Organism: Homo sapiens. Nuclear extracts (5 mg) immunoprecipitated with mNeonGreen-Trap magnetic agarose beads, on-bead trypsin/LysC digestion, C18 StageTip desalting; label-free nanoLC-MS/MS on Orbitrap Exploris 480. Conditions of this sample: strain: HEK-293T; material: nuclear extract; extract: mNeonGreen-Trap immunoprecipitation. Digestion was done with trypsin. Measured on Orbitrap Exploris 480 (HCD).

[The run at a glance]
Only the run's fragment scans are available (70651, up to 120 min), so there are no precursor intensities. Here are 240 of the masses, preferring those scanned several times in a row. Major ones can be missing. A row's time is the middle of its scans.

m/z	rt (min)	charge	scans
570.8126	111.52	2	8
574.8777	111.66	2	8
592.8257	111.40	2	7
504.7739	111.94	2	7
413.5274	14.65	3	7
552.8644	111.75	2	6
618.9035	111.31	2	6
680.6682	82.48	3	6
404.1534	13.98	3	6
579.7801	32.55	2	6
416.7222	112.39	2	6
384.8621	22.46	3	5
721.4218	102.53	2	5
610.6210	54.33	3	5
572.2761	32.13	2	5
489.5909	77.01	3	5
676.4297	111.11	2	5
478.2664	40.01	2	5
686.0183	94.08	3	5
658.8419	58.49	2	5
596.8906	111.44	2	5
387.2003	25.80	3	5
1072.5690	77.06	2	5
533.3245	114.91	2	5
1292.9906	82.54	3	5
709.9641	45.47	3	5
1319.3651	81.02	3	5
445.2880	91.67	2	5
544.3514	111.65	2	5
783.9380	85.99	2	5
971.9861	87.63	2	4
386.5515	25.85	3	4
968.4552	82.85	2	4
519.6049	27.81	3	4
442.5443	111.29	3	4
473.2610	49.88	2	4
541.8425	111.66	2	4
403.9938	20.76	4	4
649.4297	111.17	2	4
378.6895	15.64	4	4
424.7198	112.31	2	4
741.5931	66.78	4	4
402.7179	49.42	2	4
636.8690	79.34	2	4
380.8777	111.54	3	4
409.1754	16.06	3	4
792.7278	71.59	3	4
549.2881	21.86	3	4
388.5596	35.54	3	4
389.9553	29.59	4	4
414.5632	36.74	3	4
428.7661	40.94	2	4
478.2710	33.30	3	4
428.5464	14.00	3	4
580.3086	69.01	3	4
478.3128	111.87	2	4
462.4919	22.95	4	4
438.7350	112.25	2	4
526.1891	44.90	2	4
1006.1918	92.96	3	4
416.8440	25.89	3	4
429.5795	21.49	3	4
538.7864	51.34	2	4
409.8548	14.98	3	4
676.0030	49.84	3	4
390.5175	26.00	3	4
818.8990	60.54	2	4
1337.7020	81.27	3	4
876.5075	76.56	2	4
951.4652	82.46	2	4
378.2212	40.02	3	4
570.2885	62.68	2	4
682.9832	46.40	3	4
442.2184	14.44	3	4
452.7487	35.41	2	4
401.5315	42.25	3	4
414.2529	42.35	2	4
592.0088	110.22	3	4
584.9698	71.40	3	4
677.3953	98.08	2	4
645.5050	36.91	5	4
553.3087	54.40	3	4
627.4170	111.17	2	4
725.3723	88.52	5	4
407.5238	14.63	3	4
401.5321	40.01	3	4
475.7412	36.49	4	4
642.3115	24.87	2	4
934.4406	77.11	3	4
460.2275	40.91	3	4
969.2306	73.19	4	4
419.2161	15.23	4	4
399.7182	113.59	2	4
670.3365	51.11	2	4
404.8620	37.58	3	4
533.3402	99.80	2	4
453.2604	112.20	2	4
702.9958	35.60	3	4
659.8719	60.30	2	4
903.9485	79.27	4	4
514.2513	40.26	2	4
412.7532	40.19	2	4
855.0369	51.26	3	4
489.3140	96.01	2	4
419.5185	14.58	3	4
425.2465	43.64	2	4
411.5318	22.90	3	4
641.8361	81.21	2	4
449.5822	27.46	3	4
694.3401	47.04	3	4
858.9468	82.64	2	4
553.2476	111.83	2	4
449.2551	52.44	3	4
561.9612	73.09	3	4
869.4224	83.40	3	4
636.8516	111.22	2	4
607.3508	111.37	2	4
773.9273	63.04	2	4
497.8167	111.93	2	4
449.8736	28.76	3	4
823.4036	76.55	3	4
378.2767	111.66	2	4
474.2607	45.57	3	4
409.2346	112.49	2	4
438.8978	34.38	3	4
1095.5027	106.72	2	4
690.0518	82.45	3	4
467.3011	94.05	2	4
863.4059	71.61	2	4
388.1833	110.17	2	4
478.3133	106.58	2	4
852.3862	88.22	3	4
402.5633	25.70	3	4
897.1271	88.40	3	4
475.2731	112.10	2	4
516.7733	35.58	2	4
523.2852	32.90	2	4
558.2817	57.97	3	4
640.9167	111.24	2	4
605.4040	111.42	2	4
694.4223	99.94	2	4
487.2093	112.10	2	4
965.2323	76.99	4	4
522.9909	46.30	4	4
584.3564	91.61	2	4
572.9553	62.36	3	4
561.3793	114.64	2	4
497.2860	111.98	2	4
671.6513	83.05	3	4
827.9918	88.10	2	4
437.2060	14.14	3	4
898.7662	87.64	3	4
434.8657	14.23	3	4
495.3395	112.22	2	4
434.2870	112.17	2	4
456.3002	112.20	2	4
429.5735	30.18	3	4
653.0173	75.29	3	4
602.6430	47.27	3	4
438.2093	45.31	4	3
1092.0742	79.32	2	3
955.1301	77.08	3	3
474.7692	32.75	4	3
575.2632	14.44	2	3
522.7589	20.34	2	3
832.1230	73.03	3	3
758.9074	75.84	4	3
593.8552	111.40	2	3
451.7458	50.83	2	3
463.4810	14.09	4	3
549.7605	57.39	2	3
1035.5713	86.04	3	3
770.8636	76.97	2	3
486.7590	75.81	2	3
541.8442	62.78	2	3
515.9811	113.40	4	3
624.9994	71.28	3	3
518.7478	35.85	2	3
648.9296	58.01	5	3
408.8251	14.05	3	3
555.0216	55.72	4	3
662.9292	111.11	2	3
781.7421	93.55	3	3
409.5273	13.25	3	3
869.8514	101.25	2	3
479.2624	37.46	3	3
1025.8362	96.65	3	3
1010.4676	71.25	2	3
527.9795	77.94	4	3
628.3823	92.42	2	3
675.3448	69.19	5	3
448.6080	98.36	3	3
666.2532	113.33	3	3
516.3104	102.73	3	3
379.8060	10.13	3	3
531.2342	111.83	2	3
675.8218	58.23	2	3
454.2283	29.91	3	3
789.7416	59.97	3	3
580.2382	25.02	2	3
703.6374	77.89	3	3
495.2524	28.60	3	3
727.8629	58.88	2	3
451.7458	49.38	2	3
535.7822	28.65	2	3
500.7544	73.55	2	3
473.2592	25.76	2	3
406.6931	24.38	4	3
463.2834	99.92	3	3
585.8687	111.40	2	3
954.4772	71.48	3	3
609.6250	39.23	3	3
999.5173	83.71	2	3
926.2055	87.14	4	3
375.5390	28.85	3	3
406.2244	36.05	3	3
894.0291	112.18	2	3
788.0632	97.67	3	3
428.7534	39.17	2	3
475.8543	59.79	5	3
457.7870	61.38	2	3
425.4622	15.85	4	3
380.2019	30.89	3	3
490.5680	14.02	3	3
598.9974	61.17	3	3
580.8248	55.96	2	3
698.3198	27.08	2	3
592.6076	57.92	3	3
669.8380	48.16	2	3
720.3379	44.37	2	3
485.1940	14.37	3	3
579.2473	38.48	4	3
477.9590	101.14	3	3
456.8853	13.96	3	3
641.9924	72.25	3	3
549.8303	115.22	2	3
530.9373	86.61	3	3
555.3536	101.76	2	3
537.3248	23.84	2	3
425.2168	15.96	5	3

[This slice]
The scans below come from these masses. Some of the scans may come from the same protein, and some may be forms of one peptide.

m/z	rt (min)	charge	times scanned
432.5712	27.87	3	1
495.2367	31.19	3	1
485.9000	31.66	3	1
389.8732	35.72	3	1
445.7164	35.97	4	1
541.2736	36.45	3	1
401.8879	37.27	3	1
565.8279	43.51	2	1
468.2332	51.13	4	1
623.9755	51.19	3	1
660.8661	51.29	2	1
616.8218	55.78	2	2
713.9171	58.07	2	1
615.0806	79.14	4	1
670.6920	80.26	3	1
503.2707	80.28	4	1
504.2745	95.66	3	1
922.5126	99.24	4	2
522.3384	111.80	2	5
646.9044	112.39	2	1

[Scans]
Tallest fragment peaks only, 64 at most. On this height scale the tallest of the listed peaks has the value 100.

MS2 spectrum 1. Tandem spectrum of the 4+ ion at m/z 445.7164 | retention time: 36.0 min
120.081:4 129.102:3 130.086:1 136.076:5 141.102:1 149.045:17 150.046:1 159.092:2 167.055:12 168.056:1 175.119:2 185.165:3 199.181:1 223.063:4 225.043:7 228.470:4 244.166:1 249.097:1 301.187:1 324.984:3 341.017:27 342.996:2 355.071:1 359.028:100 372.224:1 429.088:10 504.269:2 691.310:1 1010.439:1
ID: VIWAYHHEDAGEAGPK [90%]
Protein: DBH-like monooxygenase protein 1 (MOXD1, Q6UVY6)
Peak identities: 129.102 is y1-H2O, 130.086 is y1-NH3, 136.076 is Y immonium, 159.092 is W immonium, 185.165 is a2, 244.166 is y2, 301.187 is y3, 372.224 is y4, 691.310 is y13^2

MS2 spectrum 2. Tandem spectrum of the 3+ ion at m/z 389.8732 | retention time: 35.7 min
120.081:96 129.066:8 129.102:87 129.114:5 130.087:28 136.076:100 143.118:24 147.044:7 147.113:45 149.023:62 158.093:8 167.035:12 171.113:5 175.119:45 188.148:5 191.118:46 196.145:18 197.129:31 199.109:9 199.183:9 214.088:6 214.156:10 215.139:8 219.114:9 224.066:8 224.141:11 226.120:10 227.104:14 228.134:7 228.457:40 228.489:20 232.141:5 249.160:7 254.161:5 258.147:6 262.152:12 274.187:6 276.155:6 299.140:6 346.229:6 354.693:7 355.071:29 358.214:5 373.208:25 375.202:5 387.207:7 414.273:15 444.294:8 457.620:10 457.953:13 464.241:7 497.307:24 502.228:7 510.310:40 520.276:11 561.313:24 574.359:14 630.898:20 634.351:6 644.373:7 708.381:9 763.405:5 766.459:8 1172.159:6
ID: QIYDKFPEK [99%]
Protein: Transcriptional enhancer factor TEF-1 (TEAD1, P28347) (or a close relative)
Peak identities: 120.081 is F immonium, 129.102 is y1-H2O, 130.087 is y1-NH3, 136.076 is Y immonium, 147.113 is y1, 214.156 is a2, 224.141 is b2-H2O, 258.147 is y2-H2O, 276.155 is y2, 373.208 is y3, 502.228 is b4-H2O, 520.276 is y4, 763.405 is y6

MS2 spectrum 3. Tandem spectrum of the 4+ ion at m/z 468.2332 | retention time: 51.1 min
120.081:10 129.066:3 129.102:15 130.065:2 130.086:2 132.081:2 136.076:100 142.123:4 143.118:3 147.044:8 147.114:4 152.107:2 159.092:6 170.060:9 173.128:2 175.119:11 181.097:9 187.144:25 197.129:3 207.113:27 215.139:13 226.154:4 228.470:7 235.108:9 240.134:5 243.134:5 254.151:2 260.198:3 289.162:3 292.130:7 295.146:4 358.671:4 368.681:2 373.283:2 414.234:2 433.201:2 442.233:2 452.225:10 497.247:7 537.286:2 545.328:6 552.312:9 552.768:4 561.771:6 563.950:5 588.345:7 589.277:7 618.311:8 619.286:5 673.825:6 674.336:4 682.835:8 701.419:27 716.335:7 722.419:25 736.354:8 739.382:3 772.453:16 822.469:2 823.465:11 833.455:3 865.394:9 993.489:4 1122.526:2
ID: YQTLELEKEFHYNR [99%]
Protein: Homeobox protein Hox-B6 (HOXB6, P17509) (or a close relative)
Peak identities: 120.081 is F immonium, 136.076 is Y immonium, 175.119 is y1, 187.144 is internal TL-CO, 197.129 is internal TL-H2O, 215.139 is internal TL, 243.134 is internal LE, 289.162 is y2, 292.130 is b2, 295.146 is y4^2, 368.681 is y5^2, 433.201 is y6^2, 452.225 is y3, 497.247 is y7^2, 552.768 is y8-H2O^2, 561.771 is y8^2, 589.277 is y4, 618.311 is y9^2, 673.825 is y10-H2O^2, 682.835 is y10^2, 736.354 is y5, 739.382 is y11^2, 865.394 is y6, 993.489 is y7, 1122.526 is y8

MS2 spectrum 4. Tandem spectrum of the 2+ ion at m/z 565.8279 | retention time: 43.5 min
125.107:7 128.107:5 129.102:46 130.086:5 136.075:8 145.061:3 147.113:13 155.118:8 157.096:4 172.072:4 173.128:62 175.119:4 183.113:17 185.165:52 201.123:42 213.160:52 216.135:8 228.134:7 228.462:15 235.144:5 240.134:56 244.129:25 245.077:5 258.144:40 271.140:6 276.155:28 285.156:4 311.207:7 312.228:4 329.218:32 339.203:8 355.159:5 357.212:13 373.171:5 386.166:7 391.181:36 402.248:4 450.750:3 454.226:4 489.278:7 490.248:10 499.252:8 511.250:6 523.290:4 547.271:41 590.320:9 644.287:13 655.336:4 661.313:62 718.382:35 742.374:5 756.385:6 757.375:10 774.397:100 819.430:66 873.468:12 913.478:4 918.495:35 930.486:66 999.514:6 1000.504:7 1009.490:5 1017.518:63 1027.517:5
ID: no confident match

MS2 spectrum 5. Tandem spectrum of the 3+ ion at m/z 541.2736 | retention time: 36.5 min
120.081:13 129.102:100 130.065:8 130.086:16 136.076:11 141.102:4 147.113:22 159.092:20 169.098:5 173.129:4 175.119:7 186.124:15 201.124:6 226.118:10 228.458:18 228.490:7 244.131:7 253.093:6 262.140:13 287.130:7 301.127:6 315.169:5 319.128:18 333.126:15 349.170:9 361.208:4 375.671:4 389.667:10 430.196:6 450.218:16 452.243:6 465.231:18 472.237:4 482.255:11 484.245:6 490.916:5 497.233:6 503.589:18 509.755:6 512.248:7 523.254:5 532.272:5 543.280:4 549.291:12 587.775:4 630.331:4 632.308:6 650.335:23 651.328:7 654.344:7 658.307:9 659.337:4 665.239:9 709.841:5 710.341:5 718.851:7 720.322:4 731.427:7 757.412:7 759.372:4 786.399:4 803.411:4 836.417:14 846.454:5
ID: GKEDLDKWTVTSDK [99%]
Protein: Complex I intermediate-associated protein 30, mitochondrial (NDUFAF1, Q9Y375)
Peak identities: 129.102 is y1-H2O, 130.086 is y1-NH3, 147.113 is y1, 159.092 is W immonium, 169.098 is b2-NH3, 186.124 is b2, 244.131 is y2-H2O, 262.140 is y2, 315.169 is b3, 349.170 is y3, 430.196 is b4, 450.218 is y4, 543.280 is b5, 549.291 is y5, 650.335 is y6, 658.307 is b6, 709.841 is y12-H2O^2, 710.341 is y12-NH3^2, 718.851 is y12^2, 786.399 is b7, 836.417 is y7

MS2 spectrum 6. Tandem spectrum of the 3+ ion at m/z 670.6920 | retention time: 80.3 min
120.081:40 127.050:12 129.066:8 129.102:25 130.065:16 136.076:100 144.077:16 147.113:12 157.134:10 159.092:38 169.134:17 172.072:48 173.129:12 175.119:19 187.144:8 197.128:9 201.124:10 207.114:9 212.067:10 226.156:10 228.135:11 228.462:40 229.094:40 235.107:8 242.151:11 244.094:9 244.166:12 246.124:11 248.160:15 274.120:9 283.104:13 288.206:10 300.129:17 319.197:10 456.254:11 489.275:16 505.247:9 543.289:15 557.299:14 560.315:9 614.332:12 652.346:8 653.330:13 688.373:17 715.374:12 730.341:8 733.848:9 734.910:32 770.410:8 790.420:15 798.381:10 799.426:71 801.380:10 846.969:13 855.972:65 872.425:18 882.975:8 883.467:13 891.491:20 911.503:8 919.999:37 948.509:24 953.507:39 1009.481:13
ID: NGGALEELIRELTASHATK [99%]
Protein: Dehydrogenase/reductase SDR family member 7B (DHRS7B, Q6IAN0)
Peak identities: 129.066 is internal GA, 129.102 is y1-H2O, 144.077 is a2, 147.113 is y1, 172.072 is b2, 212.067 is b3-NH3, 229.094 is b3, 242.151 is internal GAL, 248.160 is y2, 283.104 is b4-NH3, 300.129 is b4, 319.197 is y3, 456.254 is y4, 543.289 is y5, 557.299 is y10^2, 614.332 is y6, 715.374 is y7, 734.910 is y13^2, 790.420 is y14-H2O^2, 799.426 is y14^2, 846.969 is y15-H2O^2, 855.972 is y15^2, 882.975 is y16-NH3^2, 891.491 is y16^2, 919.999 is y17^2, 948.509 is y18^2
Probable second peptide in the scan: GDSWAYIQYESLDAAHAAWTHMR, charge 4, m/z 670.56; its peaks: 175.119 is y1, 730.341 is y5, 801.380 is y6, 872.425 is y7, 1009.481 is y8

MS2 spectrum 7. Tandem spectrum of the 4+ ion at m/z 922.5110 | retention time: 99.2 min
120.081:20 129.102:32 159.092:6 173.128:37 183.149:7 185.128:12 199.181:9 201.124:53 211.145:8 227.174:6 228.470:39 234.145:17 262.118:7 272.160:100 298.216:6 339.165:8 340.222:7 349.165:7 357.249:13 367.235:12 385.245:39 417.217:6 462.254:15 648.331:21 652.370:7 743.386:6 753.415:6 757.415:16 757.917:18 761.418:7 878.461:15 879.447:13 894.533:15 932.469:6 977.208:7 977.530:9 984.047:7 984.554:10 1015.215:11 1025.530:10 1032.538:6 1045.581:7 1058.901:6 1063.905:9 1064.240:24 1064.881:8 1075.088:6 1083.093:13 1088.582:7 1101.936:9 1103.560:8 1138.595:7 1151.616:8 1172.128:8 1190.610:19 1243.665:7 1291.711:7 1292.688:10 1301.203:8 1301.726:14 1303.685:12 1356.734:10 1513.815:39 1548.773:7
ID: SLALIFNSLQGQLHPTPDLKPLLSNEVIWLDSK [90%]
Protein: Kinesin-like protein KIF20A (KIF20A, O95235)
Peak identities: 120.081 is F immonium, 129.102 is y1-H2O, 159.092 is W immonium, 173.128 is a2, 183.149 is internal PL-CO, 185.128 is internal LA, 199.181 is internal LI-CO, 201.124 is b2, 211.145 is internal PL, 227.174 is internal LI, 234.145 is y2, 262.118 is internal FN, 272.160 is b3, 357.249 is a4, 367.235 is b4-H2O, 385.245 is b4, 462.254 is y4, 648.331 is y5, 652.370 is internal PTPDLK, 753.415 is b14-NH3^2, 757.415 is y13^2, 757.917 is y13^2 13C, 761.418 is y6, 984.047 is y17^2, 984.554 is y17^2 13C, 1063.905 is y28^3, 1064.240 is y28^3 13C, 1083.093 is y19^2, 1103.560 is y9, 1151.616 is y20^2, 1190.610 is y10, 1291.711 is y23-H2O^2, 1303.685 is y11, 1513.815 is y13

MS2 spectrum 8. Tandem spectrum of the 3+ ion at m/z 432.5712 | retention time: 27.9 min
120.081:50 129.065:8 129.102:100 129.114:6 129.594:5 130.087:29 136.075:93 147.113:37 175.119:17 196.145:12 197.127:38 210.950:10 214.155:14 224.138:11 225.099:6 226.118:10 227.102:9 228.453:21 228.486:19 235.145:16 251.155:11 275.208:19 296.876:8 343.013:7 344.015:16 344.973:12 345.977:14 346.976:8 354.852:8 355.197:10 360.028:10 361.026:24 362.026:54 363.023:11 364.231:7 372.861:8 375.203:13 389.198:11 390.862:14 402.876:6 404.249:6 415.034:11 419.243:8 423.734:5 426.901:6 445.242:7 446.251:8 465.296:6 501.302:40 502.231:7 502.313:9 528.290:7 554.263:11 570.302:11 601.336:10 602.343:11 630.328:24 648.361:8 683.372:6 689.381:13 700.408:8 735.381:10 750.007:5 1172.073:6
Relative to scan 2, this peptide measures about 128.09 Da heavier. The peaks in common include that scan's y1. Moved by the same mass: scan 2's y2 to 404.249 (y3 here), y3 to 501.302 (y4 here).
ID: QIYDKFPEKK [99%]
Protein: Transcriptional enhancer factor TEF-1 (TEAD1, P28347) (or a close relative)
Peak identities: 120.081 is F immonium, 129.102 is y1-H2O, 129.594 is y2-NH3^2, 130.087 is y1-NH3, 136.075 is Y immonium, 147.113 is y1, 214.155 is a2, 224.138 is b2-H2O, 251.155 is y4^2, 275.208 is y2, 355.197 is internal PEK, 389.198 is b6-H2O^2, 404.249 is y3, 446.251 is y7^2, 501.302 is y4, 502.231 is b4-H2O, 554.263 is internal YDKF, 630.328 is b5-H2O

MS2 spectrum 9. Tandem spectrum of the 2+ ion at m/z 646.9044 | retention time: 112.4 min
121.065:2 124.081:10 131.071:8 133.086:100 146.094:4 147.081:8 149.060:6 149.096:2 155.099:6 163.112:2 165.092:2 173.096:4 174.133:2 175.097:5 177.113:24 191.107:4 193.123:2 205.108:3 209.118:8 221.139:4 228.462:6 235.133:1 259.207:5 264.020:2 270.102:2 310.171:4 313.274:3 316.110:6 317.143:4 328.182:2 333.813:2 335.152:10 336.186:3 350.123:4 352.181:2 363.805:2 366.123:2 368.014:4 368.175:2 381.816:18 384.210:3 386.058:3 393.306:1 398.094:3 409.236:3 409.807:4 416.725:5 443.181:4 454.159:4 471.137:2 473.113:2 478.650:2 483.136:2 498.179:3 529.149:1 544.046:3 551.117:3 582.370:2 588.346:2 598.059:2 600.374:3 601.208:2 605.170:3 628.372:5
ID: unassigned

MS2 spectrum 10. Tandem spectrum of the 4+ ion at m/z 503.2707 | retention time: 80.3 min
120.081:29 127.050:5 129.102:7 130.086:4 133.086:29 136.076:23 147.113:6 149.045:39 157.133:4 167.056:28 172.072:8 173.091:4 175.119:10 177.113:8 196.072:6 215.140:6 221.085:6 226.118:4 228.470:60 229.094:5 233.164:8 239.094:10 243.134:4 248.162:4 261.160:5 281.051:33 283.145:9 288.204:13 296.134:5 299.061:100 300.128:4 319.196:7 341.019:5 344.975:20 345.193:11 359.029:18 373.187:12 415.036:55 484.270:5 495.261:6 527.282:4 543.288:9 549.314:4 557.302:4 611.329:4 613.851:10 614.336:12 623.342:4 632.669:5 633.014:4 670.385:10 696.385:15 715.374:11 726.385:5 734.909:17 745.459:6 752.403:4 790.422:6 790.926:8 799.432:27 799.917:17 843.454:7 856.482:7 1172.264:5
The same neutral mass as scan 6, at another charge and at about the same time. The peaks in common include that scan's y2, y3, y5, y6, y7, y10^2, y13^2 and y14^2.
ID: NGGALEELIRELTASHATK [99%]
Protein: Dehydrogenase/reductase SDR family member 7B (DHRS7B, Q6IAN0)
Peak identities: 129.102 is y1-H2O, 130.086 is y1-NH3, 147.113 is y1, 172.072 is b2, 229.094 is b3, 248.162 is y2, 300.128 is b4, 319.196 is y3, 527.282 is b10^2, 543.288 is y5, 557.302 is y10^2, 613.851 is y11^2, 614.336 is y6, 632.669 is y18^3, 670.385 is y12^2, 715.374 is y7, 726.385 is y13-NH3^2, 734.909 is y13^2, 790.422 is y14-H2O^2, 790.926 is y14-NH3^2, 799.432 is y14^2

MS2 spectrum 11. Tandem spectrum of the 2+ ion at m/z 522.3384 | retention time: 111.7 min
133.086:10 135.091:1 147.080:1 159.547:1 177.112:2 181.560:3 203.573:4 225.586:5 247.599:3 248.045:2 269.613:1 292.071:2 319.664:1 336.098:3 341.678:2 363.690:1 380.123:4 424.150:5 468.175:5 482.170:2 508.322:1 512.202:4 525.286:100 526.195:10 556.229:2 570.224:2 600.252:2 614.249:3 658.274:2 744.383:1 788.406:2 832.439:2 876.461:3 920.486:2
ID: not identified

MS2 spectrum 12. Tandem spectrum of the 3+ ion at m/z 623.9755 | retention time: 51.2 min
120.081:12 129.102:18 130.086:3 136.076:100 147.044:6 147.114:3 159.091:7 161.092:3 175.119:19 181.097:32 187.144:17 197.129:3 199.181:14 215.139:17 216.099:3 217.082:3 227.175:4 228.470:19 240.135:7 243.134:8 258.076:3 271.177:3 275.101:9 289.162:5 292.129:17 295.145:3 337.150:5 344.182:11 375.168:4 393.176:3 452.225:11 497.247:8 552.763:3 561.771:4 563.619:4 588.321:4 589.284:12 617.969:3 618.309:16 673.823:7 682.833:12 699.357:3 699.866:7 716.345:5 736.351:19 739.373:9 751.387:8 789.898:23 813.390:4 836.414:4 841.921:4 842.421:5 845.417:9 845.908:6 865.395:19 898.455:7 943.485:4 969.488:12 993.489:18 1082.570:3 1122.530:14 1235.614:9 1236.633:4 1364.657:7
The same neutral mass as scan 3, at another charge and at about the same time. Shared peaks include that scan's y6, y7, y7^2, y8, y8^2, y9^2, y10^2 and y11^2.
ID: YQTLELEKEFHYNR [99%]
Protein: Homeobox protein Hox-B6 (HOXB6, P17509) (or a close relative)
Peak identities: 120.081 is F immonium, 136.076 is Y immonium, 175.119 is y1, 187.144 is internal TL-CO, 197.129 is internal TL-H2O, 215.139 is internal TL, 243.134 is internal LE, 275.101 is b2-NH3, 289.162 is y2, 292.129 is b2, 295.145 is y4^2, 344.182 is internal TLE, 375.168 is b3-H2O, 393.176 is b3, 452.225 is y3, 497.247 is y7^2, 552.763 is y8-H2O^2, 561.771 is y8^2, 589.284 is y4, 617.969 is precursor-H2O^3, 618.309 is y9^2, 673.823 is y10-H2O^2, 682.833 is y10^2, 736.351 is y5, 739.373 is y11^2, 789.898 is y12^2, 845.417 is y13-NH3^2, 865.395 is y6, 993.489 is y7, 1122.530 is y8, 1235.614 is y9, 1364.657 is y10
Probable second peptide in the scan: LITNSEEIAFYNGNKR, charge 3, m/z 623.65; its peaks: 227.175 is b2, 588.321 is y5, 751.387 is y6, 898.455 is y7, 969.488 is y8, 1082.570 is y9

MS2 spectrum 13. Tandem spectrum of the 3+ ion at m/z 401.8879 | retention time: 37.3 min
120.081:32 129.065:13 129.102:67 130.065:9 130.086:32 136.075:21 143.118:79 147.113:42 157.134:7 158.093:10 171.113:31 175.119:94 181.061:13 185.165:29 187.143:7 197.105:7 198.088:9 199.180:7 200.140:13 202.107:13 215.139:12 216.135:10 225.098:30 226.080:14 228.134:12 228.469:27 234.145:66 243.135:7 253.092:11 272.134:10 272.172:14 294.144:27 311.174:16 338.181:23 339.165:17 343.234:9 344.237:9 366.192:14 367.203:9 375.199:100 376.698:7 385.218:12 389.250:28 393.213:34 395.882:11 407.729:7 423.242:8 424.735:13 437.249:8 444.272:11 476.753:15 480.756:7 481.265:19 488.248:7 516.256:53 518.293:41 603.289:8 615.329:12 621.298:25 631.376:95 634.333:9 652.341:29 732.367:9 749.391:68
ID: QNLVPFRDSK [99%]
Protein: Kinesin-like protein KIF20A (KIF20A, O95235)
Peak identities: 120.081 is F immonium, 129.102 is y1-H2O, 130.086 is y1-NH3, 147.113 is y1, 216.135 is y2-H2O, 225.098 is b2-H2O, 226.080 is b2-NH3, 234.145 is y2, 338.181 is b3-H2O, 339.165 is b3-NH3, 366.192 is y6-H2O^2, 375.199 is y6^2, 395.882 is precursor-H2O^3, 424.735 is y7^2, 437.249 is b4-H2O, 476.753 is b8-H2O^2, 488.248 is y4-NH3, 516.256 is internal PFRD, 603.289 is internal PFRDS, 634.333 is y5-H2O, 652.341 is y5, 732.367 is y6-NH3, 749.391 is y6

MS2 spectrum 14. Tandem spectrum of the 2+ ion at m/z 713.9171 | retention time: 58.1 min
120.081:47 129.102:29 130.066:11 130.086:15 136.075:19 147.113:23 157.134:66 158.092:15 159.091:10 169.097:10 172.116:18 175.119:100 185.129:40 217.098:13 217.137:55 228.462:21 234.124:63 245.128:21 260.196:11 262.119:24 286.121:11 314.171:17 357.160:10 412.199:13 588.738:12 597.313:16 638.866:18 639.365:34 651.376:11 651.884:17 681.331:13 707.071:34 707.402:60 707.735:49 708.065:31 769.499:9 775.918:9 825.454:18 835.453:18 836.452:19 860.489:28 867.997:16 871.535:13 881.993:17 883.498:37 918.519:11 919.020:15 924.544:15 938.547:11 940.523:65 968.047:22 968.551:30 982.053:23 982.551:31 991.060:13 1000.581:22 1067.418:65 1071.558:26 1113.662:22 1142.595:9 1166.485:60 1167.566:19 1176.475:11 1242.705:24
ID: ALELENDRLLLK [99%]
Protein: Lamin-B2 (LMNB2, Q03252)
Peak identities: 129.102 is y1-H2O, 130.086 is y1-NH3, 147.113 is y1, 157.134 is a2, 185.129 is b2, 260.196 is y2, 314.171 is b3, 871.535 is y7, 1000.581 is y8, 1113.662 is y9, 1242.705 is y10
Probable second peptide in the scan: MGPAMGPALGAGIER, charge 2, m/z 714.36; its peaks: 175.119 is y1, 286.121 is b3, 357.160 is b4, 883.498 is y9, 940.523 is y10, 1071.558 is y11, 1142.595 is y12

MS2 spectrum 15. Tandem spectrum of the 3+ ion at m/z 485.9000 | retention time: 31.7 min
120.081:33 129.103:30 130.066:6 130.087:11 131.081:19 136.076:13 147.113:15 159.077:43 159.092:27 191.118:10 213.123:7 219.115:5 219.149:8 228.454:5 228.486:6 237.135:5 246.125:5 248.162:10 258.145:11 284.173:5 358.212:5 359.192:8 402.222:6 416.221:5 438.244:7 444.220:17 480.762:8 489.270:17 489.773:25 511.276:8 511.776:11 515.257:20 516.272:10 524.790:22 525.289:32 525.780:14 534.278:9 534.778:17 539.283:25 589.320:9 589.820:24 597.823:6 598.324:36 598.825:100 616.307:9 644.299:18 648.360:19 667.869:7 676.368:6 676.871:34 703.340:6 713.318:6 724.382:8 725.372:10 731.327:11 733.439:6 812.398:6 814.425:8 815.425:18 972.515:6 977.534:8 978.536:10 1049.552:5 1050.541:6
ID: SRAEAESWYQTK [99%]
Protein: Keratin, type II cytoskeletal 6B (KRT6B, P04259) (or a close relative), a common contaminant
Peak identities: 129.103 is y1-H2O, 130.087 is y1-NH3, 136.076 is Y immonium, 147.113 is y1, 159.092 is W immonium, 248.162 is y2, 358.212 is y3-H2O, 359.192 is y3-NH3, 444.220 is b4, 515.257 is b5, 539.283 is y4, 616.307 is a6, 644.299 is b6, 703.340 is a7, 713.318 is b7-H2O, 731.327 is b7, 812.398 is y6

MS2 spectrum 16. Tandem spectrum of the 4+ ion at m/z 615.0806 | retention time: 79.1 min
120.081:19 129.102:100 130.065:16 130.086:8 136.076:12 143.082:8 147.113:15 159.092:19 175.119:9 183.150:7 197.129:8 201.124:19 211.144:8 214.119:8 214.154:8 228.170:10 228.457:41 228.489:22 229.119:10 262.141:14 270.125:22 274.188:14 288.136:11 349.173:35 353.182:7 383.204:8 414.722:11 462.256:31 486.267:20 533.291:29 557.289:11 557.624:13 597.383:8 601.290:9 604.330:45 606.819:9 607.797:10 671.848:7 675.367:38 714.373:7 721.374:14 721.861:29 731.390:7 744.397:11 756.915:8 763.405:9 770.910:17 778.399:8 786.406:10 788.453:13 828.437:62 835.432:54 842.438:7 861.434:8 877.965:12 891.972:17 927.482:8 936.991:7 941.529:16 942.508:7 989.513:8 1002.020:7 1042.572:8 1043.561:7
ID: VKDLESLFHRSEVELAAALSDK [99%]
Protein: Lamin-B2 (LMNB2, Q03252)
Peak identities: 120.081 is F immonium, 129.102 is y1-H2O, 130.086 is y1-NH3, 143.082 is internal AA, 147.113 is y1, 201.124 is internal SL, 211.144 is b2-NH3, 214.119 is internal AAA, 228.170 is b2, 229.119 is internal DL, 262.141 is y2, 349.173 is y3, 462.256 is y4, 533.291 is y5, 557.289 is b14^3, 557.624 is b14^3 13C, 604.330 is y6, 675.367 is y7, 721.374 is b12^2, 763.405 is y14^2, 770.910 is b13^2, 788.453 is y8, 835.432 is b14^2, 891.972 is b15^2, 927.482 is b16^2, 936.991 is y17^2, 989.513 is b18-H2O^2

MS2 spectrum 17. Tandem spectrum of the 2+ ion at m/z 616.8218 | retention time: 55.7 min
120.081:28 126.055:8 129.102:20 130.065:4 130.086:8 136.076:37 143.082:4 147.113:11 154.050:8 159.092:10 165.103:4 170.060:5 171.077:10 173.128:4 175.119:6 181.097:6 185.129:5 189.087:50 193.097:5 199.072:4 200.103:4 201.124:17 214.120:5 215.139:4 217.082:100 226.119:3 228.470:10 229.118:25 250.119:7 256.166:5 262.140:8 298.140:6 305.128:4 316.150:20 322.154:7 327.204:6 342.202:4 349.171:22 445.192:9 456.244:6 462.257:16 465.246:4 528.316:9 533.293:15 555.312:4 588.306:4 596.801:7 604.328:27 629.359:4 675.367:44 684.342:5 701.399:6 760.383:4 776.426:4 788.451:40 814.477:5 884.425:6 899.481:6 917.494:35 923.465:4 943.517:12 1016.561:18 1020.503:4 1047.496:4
Compared with scan 16, this peptide measures about 1224.66 Da lighter. Shared peaks include that scan's y1, y2, y3, y4, y5, y6, y7 and y8.
ID: SEVELAAALSDK [99%]
Protein: Lamin-B2 (LMNB2, Q03252)
Peak identities: 129.102 is y1-H2O, 130.086 is y1-NH3, 143.082 is internal AA, 147.113 is y1, 173.128 is internal LS-CO, 185.129 is internal LA, 189.087 is a2, 199.072 is b2-H2O, 201.124 is internal LS, 214.120 is internal AAA, 217.082 is b2, 229.118 is internal EV, 256.166 is internal LAA, 262.140 is y2, 298.140 is b3-H2O, 316.150 is b3, 327.204 is internal LAAA, 342.202 is internal VEL, 349.171 is y3, 445.192 is b4, 462.257 is y4, 533.293 is y5, 604.328 is y6, 675.367 is y7, 788.451 is y8, 899.481 is y9-H2O, 917.494 is y9, 1016.561 is y10

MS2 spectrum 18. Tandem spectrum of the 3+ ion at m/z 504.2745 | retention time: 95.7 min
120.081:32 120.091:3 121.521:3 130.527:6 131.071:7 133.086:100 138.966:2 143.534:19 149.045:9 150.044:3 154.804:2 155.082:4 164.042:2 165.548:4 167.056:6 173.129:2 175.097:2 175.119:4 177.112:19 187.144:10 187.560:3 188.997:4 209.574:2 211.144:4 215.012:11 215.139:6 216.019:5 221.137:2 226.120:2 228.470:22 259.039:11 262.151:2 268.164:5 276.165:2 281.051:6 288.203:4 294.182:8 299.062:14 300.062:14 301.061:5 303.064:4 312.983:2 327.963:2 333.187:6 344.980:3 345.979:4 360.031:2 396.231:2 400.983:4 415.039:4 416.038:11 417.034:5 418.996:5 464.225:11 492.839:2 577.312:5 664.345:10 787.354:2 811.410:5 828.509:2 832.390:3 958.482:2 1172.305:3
ID: TLAPGLFFSLMASR [99%]
Protein: Dehydrogenase/reductase SDR family member 7B (DHRS7B, Q6IAN0)
Peak identities: 120.081 is F immonium, 175.119 is y1, 187.144 is a2, 215.139 is b2, 226.120 is internal APG, 262.151 is y2, 268.164 is b3-H2O, 333.187 is y3, 464.225 is y4, 577.312 is y5, 664.345 is y6, 811.410 is y7, 958.482 is y8

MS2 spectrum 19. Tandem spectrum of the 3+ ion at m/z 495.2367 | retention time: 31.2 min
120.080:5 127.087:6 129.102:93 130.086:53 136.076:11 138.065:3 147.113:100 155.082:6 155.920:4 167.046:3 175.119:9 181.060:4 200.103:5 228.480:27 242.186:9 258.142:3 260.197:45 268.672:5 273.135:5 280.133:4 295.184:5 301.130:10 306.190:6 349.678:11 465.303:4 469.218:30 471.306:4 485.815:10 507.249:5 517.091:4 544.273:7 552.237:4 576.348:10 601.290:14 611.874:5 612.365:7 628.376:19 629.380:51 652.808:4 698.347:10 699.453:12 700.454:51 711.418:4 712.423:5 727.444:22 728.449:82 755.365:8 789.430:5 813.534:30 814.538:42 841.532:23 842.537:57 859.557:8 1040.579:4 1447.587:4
ID: HYPAPYGPGPGQDK [98%]
Protein: Homeobox protein Hox-B6 (HOXB6, P17509)
Peak identities: 129.102 is y1-H2O, 130.086 is y1-NH3, 136.076 is Y immonium, 147.113 is y1, 273.135 is a2, 301.130 is b2, 349.678 is y7^2, 469.218 is b4, 544.273 is y5, 601.290 is y6, 698.347 is y7, 755.365 is y8

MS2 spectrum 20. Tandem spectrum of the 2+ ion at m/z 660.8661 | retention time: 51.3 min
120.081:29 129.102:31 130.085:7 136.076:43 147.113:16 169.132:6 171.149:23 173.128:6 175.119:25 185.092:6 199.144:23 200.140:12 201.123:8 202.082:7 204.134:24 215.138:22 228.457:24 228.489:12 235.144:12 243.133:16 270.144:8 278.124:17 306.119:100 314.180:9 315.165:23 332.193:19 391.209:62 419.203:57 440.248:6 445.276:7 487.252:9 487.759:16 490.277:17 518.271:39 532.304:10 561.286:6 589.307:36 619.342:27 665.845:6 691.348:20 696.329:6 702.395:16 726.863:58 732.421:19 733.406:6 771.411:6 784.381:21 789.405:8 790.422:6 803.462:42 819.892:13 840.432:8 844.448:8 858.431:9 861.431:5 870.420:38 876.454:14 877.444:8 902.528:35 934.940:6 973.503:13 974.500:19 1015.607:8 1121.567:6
ID: (-17.03)-QGHIVAISSIQGK [99%]
Protein: Dehydrogenase/reductase SDR family member 7B (DHRS7B, Q6IAN0)
Peak identities: 129.102 is y1-H2O, 130.085 is y1-NH3, 147.113 is y1, 173.128 is internal IS-CO, 201.123 is internal IS, 204.134 is y2, 278.124 is a3, 306.119 is b3, 314.180 is y3-H2O, 315.165 is y3-NH3, 332.193 is y3, 391.209 is a4, 419.203 is b4, 445.276 is y4, 490.277 is a5, 518.271 is b5, 532.304 is y5, 589.307 is b6, 619.342 is y6, 702.395 is b7, 732.421 is y7, 771.411 is b8-H2O, 803.462 is y8, 858.431 is b9-H2O, 876.454 is b9, 902.528 is y9, 1015.607 is y10

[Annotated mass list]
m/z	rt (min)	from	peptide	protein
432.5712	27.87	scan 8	QIYDKFPEKK	TEAD1 (or a close relative)
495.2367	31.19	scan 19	HYPAPYGPGPGQDK	HOXB6
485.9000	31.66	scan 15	SRAEAESWYQTK	KRT6B (or a close relative), a contaminant
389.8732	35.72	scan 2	QIYDKFPEK	TEAD1 (or a close relative)
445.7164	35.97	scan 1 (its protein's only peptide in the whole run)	VIWAYHHEDAGEAGPK	MOXD1 (rests on one peptide)
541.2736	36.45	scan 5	GKEDLDKWTVTSDK	NDUFAF1
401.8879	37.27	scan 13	QNLVPFRDSK	KIF20A
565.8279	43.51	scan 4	unlabelled	-
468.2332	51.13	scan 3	YQTLELEKEFHYNR	HOXB6 (or a close relative)
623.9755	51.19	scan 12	YQTLELEKEFHYNR	HOXB6 (or a close relative)
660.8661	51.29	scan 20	(-17.03)-QGHIVAISSIQGK	DHRS7B
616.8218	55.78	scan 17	SEVELAAALSDK	LMNB2
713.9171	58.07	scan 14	ALELENDRLLLK	LMNB2
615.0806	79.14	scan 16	VKDLESLFHRSEVELAAALSDK	LMNB2
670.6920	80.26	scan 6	NGGALEELIRELTASHATK	DHRS7B
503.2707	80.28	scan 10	NGGALEELIRELTASHATK	DHRS7B
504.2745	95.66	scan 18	TLAPGLFFSLMASR	DHRS7B
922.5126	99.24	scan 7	SLALIFNSLQGQLHPTPDLKPLLSNEVIWLDSK	KIF20A
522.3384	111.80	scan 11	unlabelled	-
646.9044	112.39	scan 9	unlabelled	-

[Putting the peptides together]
- Scans 2 and 8: 2 peptides of Transcriptional enhancer factor TEF-1 (TEAD1, P28347). These scans cover residues 261-270 of its 426 residues. Each could also come from a close relative.
- Scans 3, 12 and 19: 2 peptides of Homeobox protein Hox-B6 (HOXB6, P17509). These scans cover residues 38-51 and 156-169 of its 224 residues. 1 of the peptides could also come from a close relative.
- Scans 6, 10, 18 and 20: 3 peptides of Dehydrogenase/reductase SDR family member 7B (DHRS7B, Q6IAN0). These scans cover residues 85-103, 186-198 and 302-315 of its 325 residues.
- Scans 7 and 13: 2 peptides of Kinesin-like protein KIF20A (KIF20A, O95235). These scans cover residues 183-215 and 454-463 of its 890 residues.
- Scans 14, 16 and 17: 3 peptides of Lamin-B2 (LMNB2, Q03252). These scans cover residues 66-77 and 149-170 of its 620 residues.